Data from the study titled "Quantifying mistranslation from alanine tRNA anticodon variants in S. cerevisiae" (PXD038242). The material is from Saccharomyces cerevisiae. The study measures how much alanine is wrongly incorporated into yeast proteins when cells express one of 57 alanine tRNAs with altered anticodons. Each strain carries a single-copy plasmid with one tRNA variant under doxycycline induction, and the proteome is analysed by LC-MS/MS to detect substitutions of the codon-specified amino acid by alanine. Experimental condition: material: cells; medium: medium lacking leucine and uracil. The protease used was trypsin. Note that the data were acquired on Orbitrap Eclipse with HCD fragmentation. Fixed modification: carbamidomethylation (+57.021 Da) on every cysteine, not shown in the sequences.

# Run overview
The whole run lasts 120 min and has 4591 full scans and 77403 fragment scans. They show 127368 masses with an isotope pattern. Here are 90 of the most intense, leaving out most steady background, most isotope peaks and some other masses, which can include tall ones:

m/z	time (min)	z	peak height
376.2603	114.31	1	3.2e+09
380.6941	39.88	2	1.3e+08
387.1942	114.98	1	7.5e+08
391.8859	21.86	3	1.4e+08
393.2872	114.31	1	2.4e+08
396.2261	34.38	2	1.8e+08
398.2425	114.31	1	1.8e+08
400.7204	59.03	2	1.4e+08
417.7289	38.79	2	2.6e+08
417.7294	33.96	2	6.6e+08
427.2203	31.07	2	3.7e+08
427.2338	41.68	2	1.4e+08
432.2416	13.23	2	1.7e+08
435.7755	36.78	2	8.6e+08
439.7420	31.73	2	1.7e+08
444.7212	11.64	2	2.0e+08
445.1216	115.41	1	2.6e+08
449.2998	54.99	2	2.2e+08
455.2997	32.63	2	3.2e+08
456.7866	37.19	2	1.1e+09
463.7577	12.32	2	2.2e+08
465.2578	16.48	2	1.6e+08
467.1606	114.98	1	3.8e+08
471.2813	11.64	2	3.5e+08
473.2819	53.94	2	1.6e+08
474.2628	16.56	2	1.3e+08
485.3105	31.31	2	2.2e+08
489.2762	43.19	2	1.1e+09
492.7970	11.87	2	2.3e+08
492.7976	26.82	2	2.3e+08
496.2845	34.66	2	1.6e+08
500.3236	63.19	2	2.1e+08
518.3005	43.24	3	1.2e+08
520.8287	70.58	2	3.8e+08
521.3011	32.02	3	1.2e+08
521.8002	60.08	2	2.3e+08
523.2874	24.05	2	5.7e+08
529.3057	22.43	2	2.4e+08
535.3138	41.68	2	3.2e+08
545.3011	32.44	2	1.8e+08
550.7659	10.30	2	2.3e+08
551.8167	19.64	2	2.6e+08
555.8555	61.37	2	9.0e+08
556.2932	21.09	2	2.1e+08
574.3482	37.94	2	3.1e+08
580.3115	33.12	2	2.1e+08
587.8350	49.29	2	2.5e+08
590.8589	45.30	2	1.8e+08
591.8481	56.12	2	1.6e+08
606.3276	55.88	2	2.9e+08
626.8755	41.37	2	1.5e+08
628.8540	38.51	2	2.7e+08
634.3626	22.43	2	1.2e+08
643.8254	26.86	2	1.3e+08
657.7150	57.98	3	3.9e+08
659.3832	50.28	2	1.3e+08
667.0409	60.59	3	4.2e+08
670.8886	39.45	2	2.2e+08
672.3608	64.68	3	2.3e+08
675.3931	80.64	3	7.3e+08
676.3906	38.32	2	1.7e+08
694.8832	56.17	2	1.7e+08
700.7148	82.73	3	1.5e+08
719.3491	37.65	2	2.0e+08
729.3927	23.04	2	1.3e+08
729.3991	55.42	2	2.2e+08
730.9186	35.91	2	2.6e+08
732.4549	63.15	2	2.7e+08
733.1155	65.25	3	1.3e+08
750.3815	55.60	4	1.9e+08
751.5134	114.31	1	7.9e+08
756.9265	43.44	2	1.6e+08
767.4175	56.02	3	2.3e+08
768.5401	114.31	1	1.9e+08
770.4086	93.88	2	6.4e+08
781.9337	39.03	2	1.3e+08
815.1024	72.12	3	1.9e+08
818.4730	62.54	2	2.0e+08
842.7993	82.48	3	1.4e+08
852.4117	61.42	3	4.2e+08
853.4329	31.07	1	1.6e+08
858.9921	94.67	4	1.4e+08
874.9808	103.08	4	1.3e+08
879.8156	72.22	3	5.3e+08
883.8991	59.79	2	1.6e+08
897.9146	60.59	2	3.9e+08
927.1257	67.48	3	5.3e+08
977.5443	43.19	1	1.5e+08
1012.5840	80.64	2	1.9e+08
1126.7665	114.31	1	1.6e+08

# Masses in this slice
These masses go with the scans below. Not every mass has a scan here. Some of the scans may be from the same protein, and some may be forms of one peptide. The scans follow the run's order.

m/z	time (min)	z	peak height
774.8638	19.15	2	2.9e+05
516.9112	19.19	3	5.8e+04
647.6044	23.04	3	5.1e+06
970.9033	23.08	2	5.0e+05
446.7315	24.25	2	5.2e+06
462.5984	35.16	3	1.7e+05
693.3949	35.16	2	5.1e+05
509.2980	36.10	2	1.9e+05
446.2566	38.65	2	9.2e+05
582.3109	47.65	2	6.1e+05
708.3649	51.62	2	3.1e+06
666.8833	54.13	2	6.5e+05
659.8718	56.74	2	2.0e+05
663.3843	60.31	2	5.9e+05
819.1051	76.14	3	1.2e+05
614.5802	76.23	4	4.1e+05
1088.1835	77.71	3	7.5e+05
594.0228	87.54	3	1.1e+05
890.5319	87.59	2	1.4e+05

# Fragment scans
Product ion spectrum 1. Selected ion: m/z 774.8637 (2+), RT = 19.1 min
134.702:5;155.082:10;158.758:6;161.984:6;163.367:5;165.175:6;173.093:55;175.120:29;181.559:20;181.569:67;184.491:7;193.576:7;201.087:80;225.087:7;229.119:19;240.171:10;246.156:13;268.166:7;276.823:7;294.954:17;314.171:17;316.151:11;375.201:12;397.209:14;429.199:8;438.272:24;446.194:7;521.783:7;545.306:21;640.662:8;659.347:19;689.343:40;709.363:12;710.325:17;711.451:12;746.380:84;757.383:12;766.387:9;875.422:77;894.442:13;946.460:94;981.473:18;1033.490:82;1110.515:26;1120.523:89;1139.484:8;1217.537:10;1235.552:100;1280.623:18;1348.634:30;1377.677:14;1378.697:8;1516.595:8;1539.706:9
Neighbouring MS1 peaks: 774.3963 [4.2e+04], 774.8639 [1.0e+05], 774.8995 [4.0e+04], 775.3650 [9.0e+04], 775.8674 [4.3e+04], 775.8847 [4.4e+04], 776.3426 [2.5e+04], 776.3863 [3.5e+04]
Ions assigned:
mz,ion
175.120,y1 +R
246.156,y2 +A
375.201,y3 +E
545.306,y4 +K[+42.0106]
659.347,y5 +N
746.380,y6 +S
875.422,y7 +E
946.460,y8 +A
1033.490,y9 +S
1120.523,y10 +S
1235.552,y11 +D
1348.634,y12 +L
201.087,b2 +AE
314.171,b3 +L
429.199,b4 +D
1217.537,y11-H2O
173.093,a2
229.119,LD internal
316.151,LDS internal
Best hit: AELDSSAESNK[+42.0106]EAR (confidence 99%)
Source protein: WD repeat-containing protein YMR102C (YMR102C, Q03177)

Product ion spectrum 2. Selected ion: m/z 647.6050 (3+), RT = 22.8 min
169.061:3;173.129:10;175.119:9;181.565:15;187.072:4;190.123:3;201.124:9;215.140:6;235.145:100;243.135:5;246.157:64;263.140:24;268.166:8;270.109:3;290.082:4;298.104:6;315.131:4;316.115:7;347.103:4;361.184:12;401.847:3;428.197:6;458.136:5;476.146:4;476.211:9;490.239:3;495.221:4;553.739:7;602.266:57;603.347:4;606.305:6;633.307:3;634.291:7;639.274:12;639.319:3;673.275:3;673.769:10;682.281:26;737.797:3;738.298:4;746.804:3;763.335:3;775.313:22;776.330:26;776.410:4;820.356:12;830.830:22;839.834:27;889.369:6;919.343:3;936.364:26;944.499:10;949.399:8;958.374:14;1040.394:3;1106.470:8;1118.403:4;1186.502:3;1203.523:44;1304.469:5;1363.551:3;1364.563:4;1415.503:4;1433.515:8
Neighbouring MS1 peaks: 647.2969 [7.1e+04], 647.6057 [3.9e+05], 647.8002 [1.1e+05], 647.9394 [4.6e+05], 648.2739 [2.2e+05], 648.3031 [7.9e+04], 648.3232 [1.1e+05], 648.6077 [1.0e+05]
Ions assigned:
mz,ion
175.119,y1 +R
246.157,y2 +A
361.184,y3 +D
476.211,y4 +D
639.274,y5 +Y
776.330,y6 +H
936.364,y7 +C
1106.470,y8 +K[+42.0106]
553.739,y8^2
1203.523,y9 +P
602.266,y9^2
1363.551,y10 +C
682.281,y10^2
746.804,y11^2 +E
775.313,y12^2 +G
839.834,y13^2 +E
889.369,y14^2 +V
263.140,b2 +YV
919.343,y7-NH3
1186.502,y9-NH3
673.275,y10-H2O^2
673.769,y10-NH3^2
737.797,y11-H2O^2
830.830,y13-H2O^2
235.145,a2
169.061,EG-H2O internal
187.072,EG internal
268.166,PK[+42.0106] internal
290.082,EC internal
298.104,EGE-H2O internal
316.115,EGE internal
347.103,GEC internal
428.197,CPK[+42.0106] internal
476.146,EGEC internal
738.298,y11-H2O^2+i
1364.563,y10+i
Best hit: YVEGECPK[+42.0106]CHYDDAR (confidence 99%)
Source protein: Methionine--tRNA ligase, cytoplasmic (MES1, P00958)

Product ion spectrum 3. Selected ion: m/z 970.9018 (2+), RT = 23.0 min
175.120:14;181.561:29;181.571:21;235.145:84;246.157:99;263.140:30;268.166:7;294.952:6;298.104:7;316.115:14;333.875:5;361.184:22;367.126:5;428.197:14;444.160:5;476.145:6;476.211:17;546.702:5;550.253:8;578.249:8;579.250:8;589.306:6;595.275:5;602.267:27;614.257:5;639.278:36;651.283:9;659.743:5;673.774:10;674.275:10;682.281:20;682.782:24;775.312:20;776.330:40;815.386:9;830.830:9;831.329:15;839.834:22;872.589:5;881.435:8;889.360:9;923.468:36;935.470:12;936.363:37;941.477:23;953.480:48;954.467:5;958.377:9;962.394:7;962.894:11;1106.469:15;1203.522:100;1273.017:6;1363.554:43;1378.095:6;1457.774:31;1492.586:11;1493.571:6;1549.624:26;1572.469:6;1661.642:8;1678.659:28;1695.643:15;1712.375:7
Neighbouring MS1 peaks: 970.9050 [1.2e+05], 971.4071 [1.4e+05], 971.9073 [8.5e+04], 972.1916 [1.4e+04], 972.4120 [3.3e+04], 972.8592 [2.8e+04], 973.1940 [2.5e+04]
Same neutral mass as scan 2, at another charge and at about the same time. Shared peaks include scan 2's y8, y9, y9^2, y10, y10^2, y12^2, y13^2 and y14^2.
Ions assigned:
mz,ion
175.120,y1 +R
246.157,y2 +A
361.184,y3 +D
476.211,y4 +D
639.278,y5 +Y
776.330,y6 +H
936.363,y7 +C
1106.469,y8 +K[+42.0106]
1203.522,y9 +P
602.267,y9^2
1363.554,y10 +C
682.281,y10^2
1492.586,y11 +E
1549.624,y12 +G
775.312,y12^2
1678.659,y13 +E
839.834,y13^2
889.360,y14^2 +V
263.140,b2 +YV
578.249,b5 +EGE
1695.643,b13
673.774,y10-NH3^2
1661.642,y13-NH3
830.830,y13-H2O^2
831.329,y13-NH3^2
235.145,a2
550.253,a5
962.394,precursor-NH3^2
268.166,PK[+42.0106] internal
298.104,EGE-H2O internal
316.115,EGE internal
428.197,CPK[+42.0106] internal
476.145,EGEC internal
674.275,y10-NH3^2+i
682.782,y10^2+i
962.894,precursor-NH3^2+i
Best hit: YVEGECPK[+42.0106]CHYDDAR (confidence 99%)
Source protein: Methionine--tRNA ligase, cytoplasmic (MES1, P00958)

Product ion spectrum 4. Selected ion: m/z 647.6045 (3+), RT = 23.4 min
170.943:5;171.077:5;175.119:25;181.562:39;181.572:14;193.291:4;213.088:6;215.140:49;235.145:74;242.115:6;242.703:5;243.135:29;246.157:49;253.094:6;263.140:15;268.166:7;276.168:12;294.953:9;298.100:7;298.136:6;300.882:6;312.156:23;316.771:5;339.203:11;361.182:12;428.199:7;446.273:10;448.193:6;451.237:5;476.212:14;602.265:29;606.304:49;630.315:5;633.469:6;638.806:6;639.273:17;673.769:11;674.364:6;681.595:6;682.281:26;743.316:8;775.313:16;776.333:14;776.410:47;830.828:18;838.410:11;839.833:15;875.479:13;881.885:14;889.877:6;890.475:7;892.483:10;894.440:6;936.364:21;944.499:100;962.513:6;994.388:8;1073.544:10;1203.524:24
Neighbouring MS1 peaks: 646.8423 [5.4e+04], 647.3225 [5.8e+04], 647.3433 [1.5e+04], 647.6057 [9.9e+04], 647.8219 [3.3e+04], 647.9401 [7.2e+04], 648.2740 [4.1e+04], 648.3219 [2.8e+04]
The same precursor as scan 2. The peaks in common include that scan's y5, y6, y7, y9, y9^2, y10^2, y12^2 and y13^2.
Ions assigned:
mz,ion
175.119,y1 +R
246.157,y2 +A
361.182,y3 +D
476.212,y4 +D
639.273,y5 +Y
776.333,y6 +H
936.364,y7 +C
1203.524,y9 +PK[+42.0106]
602.265,y9^2
682.281,y10^2 +C
775.313,y12^2 +GE
839.833,y13^2 +E
263.140,b2 +YV
673.769,y10-NH3^2
830.828,y13-H2O^2
235.145,a2
428.199,CPK[+42.0106] internal
Best hit: YVEGECPK[+42.0106]CHYDDAR (confidence 99%)
Source protein: Methionine--tRNA ligase, cytoplasmic (MES1, P00958)

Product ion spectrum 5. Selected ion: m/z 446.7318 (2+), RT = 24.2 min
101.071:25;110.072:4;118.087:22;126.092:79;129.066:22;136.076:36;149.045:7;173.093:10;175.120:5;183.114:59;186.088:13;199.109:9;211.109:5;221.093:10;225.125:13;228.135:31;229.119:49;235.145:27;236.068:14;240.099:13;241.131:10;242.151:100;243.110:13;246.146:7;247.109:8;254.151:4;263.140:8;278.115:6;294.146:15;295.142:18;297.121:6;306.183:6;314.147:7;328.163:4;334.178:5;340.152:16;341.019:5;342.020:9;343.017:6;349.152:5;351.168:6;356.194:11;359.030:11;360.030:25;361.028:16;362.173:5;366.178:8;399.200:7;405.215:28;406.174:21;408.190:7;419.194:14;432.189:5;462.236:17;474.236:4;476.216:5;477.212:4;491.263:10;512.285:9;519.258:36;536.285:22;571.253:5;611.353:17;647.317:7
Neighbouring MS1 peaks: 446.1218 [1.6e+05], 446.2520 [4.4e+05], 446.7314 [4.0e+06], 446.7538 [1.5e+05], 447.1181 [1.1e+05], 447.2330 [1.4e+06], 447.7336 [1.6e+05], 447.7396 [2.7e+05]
Ions assigned:
mz,ion
118.087,y1 +V
246.146,y2 +Q
242.151,b2 +[+42.0106]-AK
405.215,b3 +Y
462.236,b4 +G
519.258,b5 +G
647.317,b6 +Q
228.135,y2-H2O
229.119,y2-NH3
356.194,y3-H2O
225.125,b2-NH3
491.263,a5
243.110,GGQ internal
278.115,YGG internal
314.147,GQQ internal
406.174,YGGQ internal
101.071,imm(Q)
136.076,imm(Y)
Best hit: [+42.0106]-AKYGGQQV (confidence 60%); or AK[+42.0106]YGGQQV (confidence 30%)
Localization is not certain.
Source protein: Methionine--tRNA ligase, cytoplasmic (MES1, P00958)

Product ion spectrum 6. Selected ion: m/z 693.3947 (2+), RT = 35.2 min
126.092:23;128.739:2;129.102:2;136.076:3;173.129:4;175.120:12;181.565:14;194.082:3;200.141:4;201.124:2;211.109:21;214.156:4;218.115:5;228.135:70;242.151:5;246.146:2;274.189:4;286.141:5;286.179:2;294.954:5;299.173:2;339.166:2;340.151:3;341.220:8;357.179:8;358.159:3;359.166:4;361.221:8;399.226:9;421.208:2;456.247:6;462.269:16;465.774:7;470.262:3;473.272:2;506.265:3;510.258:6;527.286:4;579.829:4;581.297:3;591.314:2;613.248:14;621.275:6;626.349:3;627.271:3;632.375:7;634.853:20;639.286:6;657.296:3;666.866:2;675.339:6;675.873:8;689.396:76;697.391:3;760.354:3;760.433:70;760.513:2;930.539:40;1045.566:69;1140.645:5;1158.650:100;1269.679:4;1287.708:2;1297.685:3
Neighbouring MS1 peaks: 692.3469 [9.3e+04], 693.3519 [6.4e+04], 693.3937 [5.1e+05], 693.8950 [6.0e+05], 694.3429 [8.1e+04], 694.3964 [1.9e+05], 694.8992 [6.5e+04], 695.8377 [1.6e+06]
Ions assigned:
mz,ion
175.120,y1 +R
274.189,y2 +V
361.221,y3 +S
462.269,y4 +T
632.375,y5 +K[+42.0106]
689.396,y6 +G
760.433,y7 +A
930.539,y8 +K[+42.0106]
465.774,y8^2
1045.566,y9 +D
1158.650,y10 +L
579.829,y10^2
228.135,b2 +VQ
341.220,b3 +L
456.247,b4 +D
626.349,b5 +K[+42.0106]
697.391,b6 +A
1140.645,y10-H2O
1269.679,y11-NH3
634.853,y11-H2O^2
211.109,b2-NH3
200.141,a2
214.156,QL-CO internal
242.151,QL internal
286.141,DK[+42.0106] internal
299.173,K[+42.0106]AG internal
357.179,QLD internal
399.226,LDK[+42.0106] internal
470.262,LDK[+42.0106]A internal
527.286,QLDK[+42.0106] internal
126.092,imm(K(ac)-NH3)
Best hit: VQLDK[+42.0106]AGK[+42.0106]TSVR (confidence 90%)
Source protein: Mitochondrial pyrimidine nucleotide transporter RIM2 (RIM2, P38127)

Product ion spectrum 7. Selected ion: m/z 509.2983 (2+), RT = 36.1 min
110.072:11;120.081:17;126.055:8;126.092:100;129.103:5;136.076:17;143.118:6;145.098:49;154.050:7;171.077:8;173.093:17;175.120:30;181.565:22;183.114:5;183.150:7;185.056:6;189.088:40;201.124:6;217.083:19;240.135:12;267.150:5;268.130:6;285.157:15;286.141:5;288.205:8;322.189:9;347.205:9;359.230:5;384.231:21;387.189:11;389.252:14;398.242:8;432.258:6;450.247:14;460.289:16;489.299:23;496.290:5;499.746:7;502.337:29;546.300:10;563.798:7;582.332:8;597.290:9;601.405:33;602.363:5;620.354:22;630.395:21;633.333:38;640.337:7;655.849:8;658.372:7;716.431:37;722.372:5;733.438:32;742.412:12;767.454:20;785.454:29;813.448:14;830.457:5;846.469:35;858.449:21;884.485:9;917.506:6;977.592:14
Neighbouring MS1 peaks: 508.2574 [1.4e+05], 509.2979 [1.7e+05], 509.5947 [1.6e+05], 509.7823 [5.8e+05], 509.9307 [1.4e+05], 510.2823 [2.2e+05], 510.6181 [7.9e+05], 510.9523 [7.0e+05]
Ions assigned:
mz,ion
175.120,y1 +R
322.189,y2 +F
450.247,y3 +Q
620.354,y4 +K[+42.0106]
733.438,y5 +L
285.157,b2 +K[+42.0106]N
398.242,b3 +L
830.457,y6-NH3
268.130,b2-NH3
143.118,a1
120.081,imm(F)
126.092,imm(K(ac)-NH3)
Best hit: K[+42.0106]NLK[+42.0106]QFR (confidence 90%)
Source protein: WD repeat-containing protein YMR102C (YMR102C, Q03177)

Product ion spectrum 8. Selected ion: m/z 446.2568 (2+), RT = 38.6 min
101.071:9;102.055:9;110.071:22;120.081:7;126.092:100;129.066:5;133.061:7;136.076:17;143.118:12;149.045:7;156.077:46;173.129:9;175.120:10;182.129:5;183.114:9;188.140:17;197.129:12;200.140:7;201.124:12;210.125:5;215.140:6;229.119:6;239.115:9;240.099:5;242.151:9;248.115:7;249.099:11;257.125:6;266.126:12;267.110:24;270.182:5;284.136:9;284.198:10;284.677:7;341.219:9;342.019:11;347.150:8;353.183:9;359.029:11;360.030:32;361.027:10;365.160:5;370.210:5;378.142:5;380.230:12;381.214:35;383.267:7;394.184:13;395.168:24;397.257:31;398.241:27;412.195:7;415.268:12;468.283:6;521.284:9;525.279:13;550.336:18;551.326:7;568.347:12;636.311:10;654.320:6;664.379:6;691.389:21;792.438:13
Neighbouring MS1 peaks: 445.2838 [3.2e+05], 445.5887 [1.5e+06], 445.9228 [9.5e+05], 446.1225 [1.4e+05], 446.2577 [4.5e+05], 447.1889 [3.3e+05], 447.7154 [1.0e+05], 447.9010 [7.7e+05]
Ions assigned:
mz,ion
175.120,y1 +R
521.284,y4 +QAF
691.389,y6 +GL
792.438,y7 +T
201.124,b2 +VT
183.114,b2-H2O
173.129,a2
101.071,imm(Q)
120.081,imm(F)
Best hit: VTGLQAFR (confidence 90%)
Source protein: WD repeat-containing protein YMR102C (YMR102C, Q03177)

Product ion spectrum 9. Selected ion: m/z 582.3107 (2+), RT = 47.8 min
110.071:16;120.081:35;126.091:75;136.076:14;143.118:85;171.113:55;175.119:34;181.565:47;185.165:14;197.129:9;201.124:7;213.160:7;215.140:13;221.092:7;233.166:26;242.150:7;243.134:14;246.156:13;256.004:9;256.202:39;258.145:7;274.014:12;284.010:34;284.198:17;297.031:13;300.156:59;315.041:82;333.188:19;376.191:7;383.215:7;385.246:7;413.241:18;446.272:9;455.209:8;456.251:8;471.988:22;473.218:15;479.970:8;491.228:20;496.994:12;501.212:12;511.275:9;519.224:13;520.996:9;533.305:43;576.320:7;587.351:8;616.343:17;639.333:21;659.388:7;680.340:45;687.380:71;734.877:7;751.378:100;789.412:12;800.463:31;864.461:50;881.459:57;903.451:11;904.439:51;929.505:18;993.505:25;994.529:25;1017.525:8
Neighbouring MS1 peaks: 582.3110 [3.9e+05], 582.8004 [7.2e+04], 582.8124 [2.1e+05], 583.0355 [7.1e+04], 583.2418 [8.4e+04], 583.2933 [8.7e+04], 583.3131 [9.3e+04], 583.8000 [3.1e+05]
Ions assigned:
mz,ion
175.119,y1 +R
246.156,y2 +A
333.188,y3 +S
446.272,y4 +L
533.305,y5 +S
680.340,y6 +M[+15.9949]
751.378,y7 +A
376.191,y7^2
864.461,y8 +I
993.505,y9 +E
171.113,b2 +GL
300.156,b3 +E
413.241,b4 +I
616.343,y6-CH4SO
687.380,y7-CH4SO
800.463,y8-CH4SO
929.505,y9-CH4SO
143.118,a2
385.246,a4
Best hit: GLEIAM[+15.9949]SLSAR (confidence 99%)
Source protein: Methionine--tRNA ligase, cytoplasmic (MES1, P00958)

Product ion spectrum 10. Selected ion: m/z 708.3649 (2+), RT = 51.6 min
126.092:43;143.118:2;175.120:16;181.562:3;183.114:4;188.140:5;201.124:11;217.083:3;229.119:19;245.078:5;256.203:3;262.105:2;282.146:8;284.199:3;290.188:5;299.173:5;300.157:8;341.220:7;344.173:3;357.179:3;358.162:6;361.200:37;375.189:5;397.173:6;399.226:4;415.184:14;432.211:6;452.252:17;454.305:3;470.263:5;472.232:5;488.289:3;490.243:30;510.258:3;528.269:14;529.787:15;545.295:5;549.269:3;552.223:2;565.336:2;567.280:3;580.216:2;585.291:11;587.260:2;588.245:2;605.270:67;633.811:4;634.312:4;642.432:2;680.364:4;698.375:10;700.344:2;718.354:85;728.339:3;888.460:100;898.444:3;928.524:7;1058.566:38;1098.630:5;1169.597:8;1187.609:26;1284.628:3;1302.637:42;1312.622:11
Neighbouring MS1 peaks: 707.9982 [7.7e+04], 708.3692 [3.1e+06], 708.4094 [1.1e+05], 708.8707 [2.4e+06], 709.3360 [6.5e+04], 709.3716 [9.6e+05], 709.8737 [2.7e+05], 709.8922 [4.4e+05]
Ions assigned:
mz,ion
175.120,y1 +R
361.200,y2 +W
490.243,y3 +E
605.270,y4 +D
718.354,y5 +I
888.460,y6 +K[+42.0106]
1058.566,y7 +K[+42.0106]
529.787,y7^2
1187.609,y8 +E
1302.637,y9 +D
229.119,b2 +ID
358.162,b3 +E
528.269,b4 +K[+42.0106]
698.375,b5 +K[+42.0106]
344.173,y2-NH3
472.232,y3-H2O
587.260,y4-H2O
588.245,y4-NH3
700.344,y5-H2O
1169.597,y8-H2O
1284.628,y9-H2O
510.258,b4-H2O
680.364,b5-H2O
201.124,a2
217.083,DE-CO internal
245.078,DE internal
256.203,K[+42.0106]I-CO internal
282.146,EK[+42.0106]-H2O internal
284.199,K[+42.0106]I internal
300.157,EK[+42.0106] internal
341.220,K[+42.0106]K[+42.0106] internal
397.173,DEK[+42.0106]-H2O internal
399.226,K[+42.0106]ID internal
415.184,DEK[+42.0106] internal
452.252,EK[+42.0106]K[+42.0106]-H2O internal
454.305,K[+42.0106]K[+42.0106]I internal
470.263,EK[+42.0106]K[+42.0106] internal
585.291,DEK[+42.0106]K[+42.0106] internal
126.092,imm(K(ac)-NH3)
143.118,imm(K(ac))
Best hit: IDEK[+42.0106]K[+42.0106]IDEWR (confidence 90%)
Source protein: Methionine--tRNA ligase, cytoplasmic (MES1, P00958)

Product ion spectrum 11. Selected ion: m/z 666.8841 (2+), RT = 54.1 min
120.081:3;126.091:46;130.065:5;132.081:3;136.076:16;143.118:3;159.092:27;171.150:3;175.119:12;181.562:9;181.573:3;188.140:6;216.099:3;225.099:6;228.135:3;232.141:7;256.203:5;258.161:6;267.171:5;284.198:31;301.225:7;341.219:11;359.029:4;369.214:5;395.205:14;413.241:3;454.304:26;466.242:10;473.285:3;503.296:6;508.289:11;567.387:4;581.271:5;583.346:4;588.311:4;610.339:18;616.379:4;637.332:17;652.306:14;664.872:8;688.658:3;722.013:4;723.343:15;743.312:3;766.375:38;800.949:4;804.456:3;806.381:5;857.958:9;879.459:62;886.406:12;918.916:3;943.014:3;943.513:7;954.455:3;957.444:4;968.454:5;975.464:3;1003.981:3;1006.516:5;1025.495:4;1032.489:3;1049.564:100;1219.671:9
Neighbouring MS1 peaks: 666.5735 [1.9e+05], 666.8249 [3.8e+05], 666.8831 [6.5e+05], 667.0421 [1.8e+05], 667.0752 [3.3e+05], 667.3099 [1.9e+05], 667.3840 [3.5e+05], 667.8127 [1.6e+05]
Ions assigned: none
Best hit: none found

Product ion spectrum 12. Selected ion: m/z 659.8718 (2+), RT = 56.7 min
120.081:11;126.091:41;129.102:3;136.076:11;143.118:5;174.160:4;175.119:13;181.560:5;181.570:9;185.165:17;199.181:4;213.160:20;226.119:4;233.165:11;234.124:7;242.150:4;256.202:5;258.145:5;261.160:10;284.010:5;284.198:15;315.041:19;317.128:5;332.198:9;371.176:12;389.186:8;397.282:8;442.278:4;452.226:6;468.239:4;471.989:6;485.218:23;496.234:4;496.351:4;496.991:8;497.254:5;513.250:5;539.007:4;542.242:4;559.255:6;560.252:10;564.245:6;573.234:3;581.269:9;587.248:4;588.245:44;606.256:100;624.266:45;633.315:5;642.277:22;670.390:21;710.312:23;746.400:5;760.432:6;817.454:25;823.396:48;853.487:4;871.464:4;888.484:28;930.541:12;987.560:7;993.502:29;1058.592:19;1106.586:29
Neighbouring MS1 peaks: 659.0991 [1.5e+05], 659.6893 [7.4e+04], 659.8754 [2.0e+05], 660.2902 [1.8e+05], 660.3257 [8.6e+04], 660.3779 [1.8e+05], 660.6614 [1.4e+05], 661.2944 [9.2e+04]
Ions assigned:
mz,ion
175.119,y1 +R
452.226,y3 +YN
581.269,y4 +E
710.312,y5 +E
823.396,y6 +L
993.502,y7 +K[+42.0106]
497.254,y7^2
1106.586,y8 +L
213.160,b2 +VL
496.351,b4 +LK[+42.0106]
564.245,y4-NH3
185.165,a2
397.282,LLK[+42.0106] internal
126.091,imm(K(ac)-NH3)
136.076,imm(Y)
143.118,imm(K(ac))
Best hit: VLLK[+42.0106]LEEYNR (confidence 99%)
Source protein: WD repeat-containing protein YMR102C (YMR102C, Q03177)
Probable co-eluting peptide: FLAVQNSSLLAR/2 at m/z 659.88, with b2 261.160, b3 332.198, y7 760.432, y9 987.560, y10 1058.592

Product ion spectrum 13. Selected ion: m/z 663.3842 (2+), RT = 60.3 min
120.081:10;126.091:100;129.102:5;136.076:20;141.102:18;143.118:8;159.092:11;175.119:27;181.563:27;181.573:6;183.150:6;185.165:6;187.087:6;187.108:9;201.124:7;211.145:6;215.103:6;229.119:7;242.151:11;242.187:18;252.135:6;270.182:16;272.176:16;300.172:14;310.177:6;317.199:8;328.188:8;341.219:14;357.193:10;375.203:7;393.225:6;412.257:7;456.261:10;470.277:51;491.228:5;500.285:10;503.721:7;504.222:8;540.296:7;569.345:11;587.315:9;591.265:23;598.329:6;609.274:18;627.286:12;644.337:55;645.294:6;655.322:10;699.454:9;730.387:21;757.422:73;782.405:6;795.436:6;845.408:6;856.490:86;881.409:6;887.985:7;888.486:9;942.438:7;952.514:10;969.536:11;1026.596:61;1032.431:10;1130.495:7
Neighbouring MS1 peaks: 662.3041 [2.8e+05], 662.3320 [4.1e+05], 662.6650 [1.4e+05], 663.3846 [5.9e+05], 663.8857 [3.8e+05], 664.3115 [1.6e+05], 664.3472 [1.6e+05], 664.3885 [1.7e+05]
Ions assigned:
mz,ion
175.119,y1 +R
500.285,y4 +PVE
587.315,y5 +S
644.337,y6 +G
757.422,y7 +I
856.490,y8 +V
1026.596,y9 +K[+42.0106]
300.172,b2 +IW
470.277,b3 +K[+42.0106]
569.345,b4 +V
598.329,y10-NH3^2
272.176,a2
201.124,VE-CO internal
229.119,VE internal
242.187,K[+42.0106]V-CO internal
270.182,K[+42.0106]V internal
357.193,WK[+42.0106] internal
456.261,WK[+42.0106]V internal
126.091,imm(K(ac)-NH3)
143.118,imm(K(ac))
159.092,imm(W)
Best hit: IWK[+42.0106]VIGSPVER (confidence 99%)
Source protein: WD repeat-containing protein YMR102C (YMR102C, Q03177)

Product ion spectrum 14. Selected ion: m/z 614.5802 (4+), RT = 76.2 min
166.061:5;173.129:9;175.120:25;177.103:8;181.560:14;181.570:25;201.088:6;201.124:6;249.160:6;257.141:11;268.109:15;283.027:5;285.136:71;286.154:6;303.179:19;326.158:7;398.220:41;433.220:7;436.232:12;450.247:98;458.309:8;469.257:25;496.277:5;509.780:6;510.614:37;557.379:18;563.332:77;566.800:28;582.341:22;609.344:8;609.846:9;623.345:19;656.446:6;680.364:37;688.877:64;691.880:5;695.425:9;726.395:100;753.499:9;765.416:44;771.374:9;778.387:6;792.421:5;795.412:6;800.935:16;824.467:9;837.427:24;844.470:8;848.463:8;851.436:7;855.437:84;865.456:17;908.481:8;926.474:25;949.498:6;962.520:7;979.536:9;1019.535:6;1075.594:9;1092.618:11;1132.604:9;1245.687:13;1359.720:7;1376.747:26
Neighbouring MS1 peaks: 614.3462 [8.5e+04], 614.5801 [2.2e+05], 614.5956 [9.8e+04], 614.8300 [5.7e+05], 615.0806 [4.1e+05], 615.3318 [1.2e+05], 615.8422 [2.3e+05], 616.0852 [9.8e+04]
Ions assigned:
mz,ion
175.120,y1 +R
303.179,y2 +Q
450.247,y3 +F
563.332,y4 +L
726.395,y5 +Y
855.437,y6 +E
926.474,y7 +A
285.136,b2 +FH
398.220,b3 +L
469.257,b4 +A
582.341,b5 +I
695.425,b6 +L
824.467,b7 +E
509.780,b9^2 +GH
566.800,b10^2 +N
1245.687,b11 +I
623.345,b11^2
1359.720,b12 +N
680.364,b12^2
765.416,b13^2 +K[+42.0106]
510.614,b13^3
800.935,b14^2 +A
865.456,b15^2 +E
286.154,y2-NH3
433.220,y3-NH3
837.427,y6-H2O
792.421,b14-NH3^2
257.141,a2
201.088,AE internal
Best hit: FHLAILEGHNINK[+42.0106]AEYLFQR (confidence 99%)
Source protein: Methionine--tRNA ligase, cytoplasmic (MES1, P00958)

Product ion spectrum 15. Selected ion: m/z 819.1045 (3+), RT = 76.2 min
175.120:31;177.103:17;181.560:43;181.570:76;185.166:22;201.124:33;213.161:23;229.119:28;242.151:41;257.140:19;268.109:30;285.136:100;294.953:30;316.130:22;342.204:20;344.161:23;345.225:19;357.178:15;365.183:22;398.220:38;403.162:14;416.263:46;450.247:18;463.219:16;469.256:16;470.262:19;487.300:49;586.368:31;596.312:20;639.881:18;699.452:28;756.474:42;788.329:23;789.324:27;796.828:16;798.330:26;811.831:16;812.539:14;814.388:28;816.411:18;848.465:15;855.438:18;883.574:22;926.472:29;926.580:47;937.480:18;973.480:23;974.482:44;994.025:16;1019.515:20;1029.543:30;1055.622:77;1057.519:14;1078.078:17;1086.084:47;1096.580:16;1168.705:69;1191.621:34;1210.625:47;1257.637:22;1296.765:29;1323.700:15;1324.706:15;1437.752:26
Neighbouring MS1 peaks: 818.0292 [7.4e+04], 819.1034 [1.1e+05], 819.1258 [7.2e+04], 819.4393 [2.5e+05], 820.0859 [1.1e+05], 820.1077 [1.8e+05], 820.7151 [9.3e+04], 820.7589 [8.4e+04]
The same neutral mass as scan 14, at another charge and at about the same time. Recurring here: that scan's b2, b3, b4, y1, y3, y6 and y7.
Ions assigned:
mz,ion
175.120,y1 +R
450.247,y3 +FQ
855.438,y6 +EYL
926.472,y7 +A
1096.580,y8 +K[+42.0106]
1210.625,y9 +N
1323.700,y10 +I
1437.752,y11 +N
816.411,y13^2 +GH
937.480,y15^2 +LE
994.025,y16^2 +I
1029.543,y17^2 +A
1086.084,y18^2 +L
285.136,b2 +FH
398.220,b3 +L
469.256,b4 +A
257.140,a2
1324.706,y10+i
Best hit: FHLAILEGHNINK[+42.0106]AEYLFQR (confidence 99%)
Source protein: Methionine--tRNA ligase, cytoplasmic (MES1, P00958)

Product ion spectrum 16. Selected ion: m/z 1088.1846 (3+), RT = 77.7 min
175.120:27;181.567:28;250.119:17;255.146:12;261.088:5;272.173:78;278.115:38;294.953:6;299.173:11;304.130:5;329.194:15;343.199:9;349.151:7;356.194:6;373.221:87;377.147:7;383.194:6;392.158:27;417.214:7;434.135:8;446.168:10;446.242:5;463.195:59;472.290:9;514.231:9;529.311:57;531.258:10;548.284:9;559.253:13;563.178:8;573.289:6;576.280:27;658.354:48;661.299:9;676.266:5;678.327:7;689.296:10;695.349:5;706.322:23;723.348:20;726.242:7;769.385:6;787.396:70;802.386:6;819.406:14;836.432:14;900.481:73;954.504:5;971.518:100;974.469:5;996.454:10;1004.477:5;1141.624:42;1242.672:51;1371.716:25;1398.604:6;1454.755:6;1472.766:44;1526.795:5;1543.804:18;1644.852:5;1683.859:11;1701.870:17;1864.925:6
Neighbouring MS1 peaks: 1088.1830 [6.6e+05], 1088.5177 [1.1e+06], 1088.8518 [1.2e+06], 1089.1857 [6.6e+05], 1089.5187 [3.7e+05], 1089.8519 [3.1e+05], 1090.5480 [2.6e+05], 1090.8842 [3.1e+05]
Ions assigned:
mz,ion
175.120,y1 +R
272.173,y2 +P
373.221,y3 +T
472.290,y4 +V
529.311,y5 +G
658.354,y6 +E
787.396,y7 +E
900.481,y8 +L
971.518,y9 +A
1141.624,y10 +K[+42.0106]
1242.672,y11 +T
1371.716,y12 +E
1472.766,y13 +T
1543.804,y14 +A
1644.852,y15 +T
1701.870,y16 +G
1864.925,y17 +Y
278.115,b2 +NY
392.158,b3 +N
463.195,b4 +A
576.280,b5 +L
723.348,b6 +F
836.432,b7 +I
1398.604,b12
255.146,y2-NH3
356.194,y3-NH3
769.385,y7-H2O
1454.755,y13-H2O
1683.859,y16-H2O
261.088,b2-NH3
446.168,b4-NH3
559.253,b5-NH3
706.322,b6-NH3
819.406,b7-NH3
250.119,a2
548.284,a5
695.349,a6
299.173,NAL internal
343.199,TK[+42.0106]A internal
349.151,YNA internal
434.135,CGTD internal
446.242,NALF internal
Best hit: NYNALFICGTDEYGTATETK[+42.0106]ALEEGVTPR (confidence 99%)
Source protein: Methionine--tRNA ligase, cytoplasmic (MES1, P00958)

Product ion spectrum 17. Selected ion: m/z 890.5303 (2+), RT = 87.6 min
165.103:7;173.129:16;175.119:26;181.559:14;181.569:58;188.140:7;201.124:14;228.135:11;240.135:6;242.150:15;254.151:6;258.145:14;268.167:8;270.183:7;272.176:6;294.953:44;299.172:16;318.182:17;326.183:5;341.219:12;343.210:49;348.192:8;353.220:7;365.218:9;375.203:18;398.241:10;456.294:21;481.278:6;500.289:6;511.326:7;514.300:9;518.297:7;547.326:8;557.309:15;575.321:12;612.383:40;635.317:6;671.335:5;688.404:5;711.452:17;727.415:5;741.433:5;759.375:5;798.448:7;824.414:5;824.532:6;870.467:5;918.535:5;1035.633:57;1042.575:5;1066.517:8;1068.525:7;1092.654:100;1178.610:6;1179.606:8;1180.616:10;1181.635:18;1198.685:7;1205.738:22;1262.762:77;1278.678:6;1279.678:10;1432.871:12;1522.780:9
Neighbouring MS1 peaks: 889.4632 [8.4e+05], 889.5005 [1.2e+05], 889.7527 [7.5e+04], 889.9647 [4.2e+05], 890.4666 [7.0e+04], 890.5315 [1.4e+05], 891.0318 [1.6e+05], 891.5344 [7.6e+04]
Ions assigned:
mz,ion
175.119,y1 +R
343.210,y3 +PA
456.294,y4 +I
612.383,y6 +GV
711.452,y7 +V
824.532,y8 +L
1035.633,y10 +PN
1092.654,y11 +G
1205.738,y12 +L
1262.762,y13 +G
1432.871,y14 +K[+42.0106]
201.124,b2 +SL
348.192,b3 +F
518.297,b4 +K[+42.0106]
575.321,b5 +G
688.404,b6 +L
326.183,y3-NH3
500.289,b4-H2O
557.309,b5-H2O
727.415,b7-H2O
173.129,a2
547.326,a5
228.135,K[+42.0106]G internal
268.167,LGP internal
270.183,LVG internal
318.182,FK[+42.0106] internal
341.219,K[+42.0106]GL internal
375.203,FK[+42.0106]G internal
398.241,K[+42.0106]GLG internal
481.278,PNLVG internal
Best hit: SLFK[+42.0106]GLGPNLVGVIPAR (confidence 99%)
Source protein: Mitochondrial pyrimidine nucleotide transporter RIM2 (RIM2, P38127)

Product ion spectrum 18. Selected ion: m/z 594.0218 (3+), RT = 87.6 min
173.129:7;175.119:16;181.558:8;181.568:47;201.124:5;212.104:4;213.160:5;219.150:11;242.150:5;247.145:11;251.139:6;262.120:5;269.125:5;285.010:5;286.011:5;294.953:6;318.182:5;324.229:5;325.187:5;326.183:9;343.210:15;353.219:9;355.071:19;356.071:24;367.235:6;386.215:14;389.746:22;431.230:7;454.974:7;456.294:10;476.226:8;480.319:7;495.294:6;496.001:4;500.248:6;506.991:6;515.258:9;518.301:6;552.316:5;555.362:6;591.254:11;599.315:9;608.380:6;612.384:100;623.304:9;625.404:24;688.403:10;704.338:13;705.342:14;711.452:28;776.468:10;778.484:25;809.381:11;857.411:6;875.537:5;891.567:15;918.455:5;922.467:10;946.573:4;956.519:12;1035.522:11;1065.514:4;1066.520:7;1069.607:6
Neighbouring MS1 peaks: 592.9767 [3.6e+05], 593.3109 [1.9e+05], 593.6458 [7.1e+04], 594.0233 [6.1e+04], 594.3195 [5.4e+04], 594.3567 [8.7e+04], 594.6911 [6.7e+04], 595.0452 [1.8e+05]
The same neutral mass as scan 17, at another charge and at about the same time. Shared peaks include scan 17's b2, b4, b6, y1, y3, y4, y6 and y7.
Ions assigned:
mz,ion
175.119,y1 +R
343.210,y3 +PA
456.294,y4 +I
555.362,y5 +V
612.384,y6 +G
711.452,y7 +V
201.124,b2 +SL
518.301,b4 +FK[+42.0106]
688.403,b6 +GL
956.519,b9 +GPN
1069.607,b10 +L
326.183,y3-NH3
251.139,b4-NH3^2
173.129,a2
269.125,GPN internal
325.187,PNL internal
367.235,GVIP internal
Best hit: SLFK[+42.0106]GLGPNLVGVIPAR (confidence 95%)
Source protein: Mitochondrial pyrimidine nucleotide transporter RIM2 (RIM2, P38127)

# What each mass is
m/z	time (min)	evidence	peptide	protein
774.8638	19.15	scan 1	AELDSSAESNK[+42.0106]EAR	YMR102C
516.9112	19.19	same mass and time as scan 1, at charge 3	AELDSSAESNK[+42.0106]EAR	YMR102C
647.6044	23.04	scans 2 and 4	YVEGECPK[+42.0106]CHYDDAR	MES1
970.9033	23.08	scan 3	YVEGECPK[+42.0106]CHYDDAR	MES1
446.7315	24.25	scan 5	[+42.0106]-AKYGGQQV (site uncertain)	MES1
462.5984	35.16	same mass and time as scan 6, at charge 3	VQLDK[+42.0106]AGK[+42.0106]TSVR	RIM2
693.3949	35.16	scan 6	VQLDK[+42.0106]AGK[+42.0106]TSVR	RIM2
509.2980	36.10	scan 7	K[+42.0106]NLK[+42.0106]QFR	YMR102C
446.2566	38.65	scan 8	VTGLQAFR	YMR102C
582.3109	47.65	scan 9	GLEIAM[+15.9949]SLSAR	MES1
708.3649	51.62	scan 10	IDEK[+42.0106]K[+42.0106]IDEWR	MES1
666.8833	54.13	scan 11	unassigned	-
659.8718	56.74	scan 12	VLLK[+42.0106]LEEYNR	YMR102C
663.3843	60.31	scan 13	IWK[+42.0106]VIGSPVER	YMR102C
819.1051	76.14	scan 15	FHLAILEGHNINK[+42.0106]AEYLFQR	MES1
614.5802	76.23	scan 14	FHLAILEGHNINK[+42.0106]AEYLFQR	MES1
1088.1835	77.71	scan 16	NYNALFICGTDEYGTATETK[+42.0106]ALEEGVTPR	MES1
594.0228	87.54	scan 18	SLFK[+42.0106]GLGPNLVGVIPAR	RIM2
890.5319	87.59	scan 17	SLFK[+42.0106]GLGPNLVGVIPAR	RIM2

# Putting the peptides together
- Scans 1, 7, 8, 12 and 13: 5 peptides of WD repeat-containing protein YMR102C (YMR102C, Q03177). These scans cover residues 140-146, 199-223, 428-435 and 692-701 of its 834 residues.
- Scans 2, 3, 4, 5, 9, 10, 14, 15 and 16: 6 peptides of Methionine--tRNA ligase, cytoplasmic (MES1, P00958). These scans cover residues 234-262, 332-346, 638-648 and 714-751 of its 751 residues.
- Scans 6, 17 and 18: 2 peptides of Mitochondrial pyrimidine nucleotide transporter RIM2 (RIM2, P38127). These scans cover residues 134-150 and 203-214 of its 377 residues.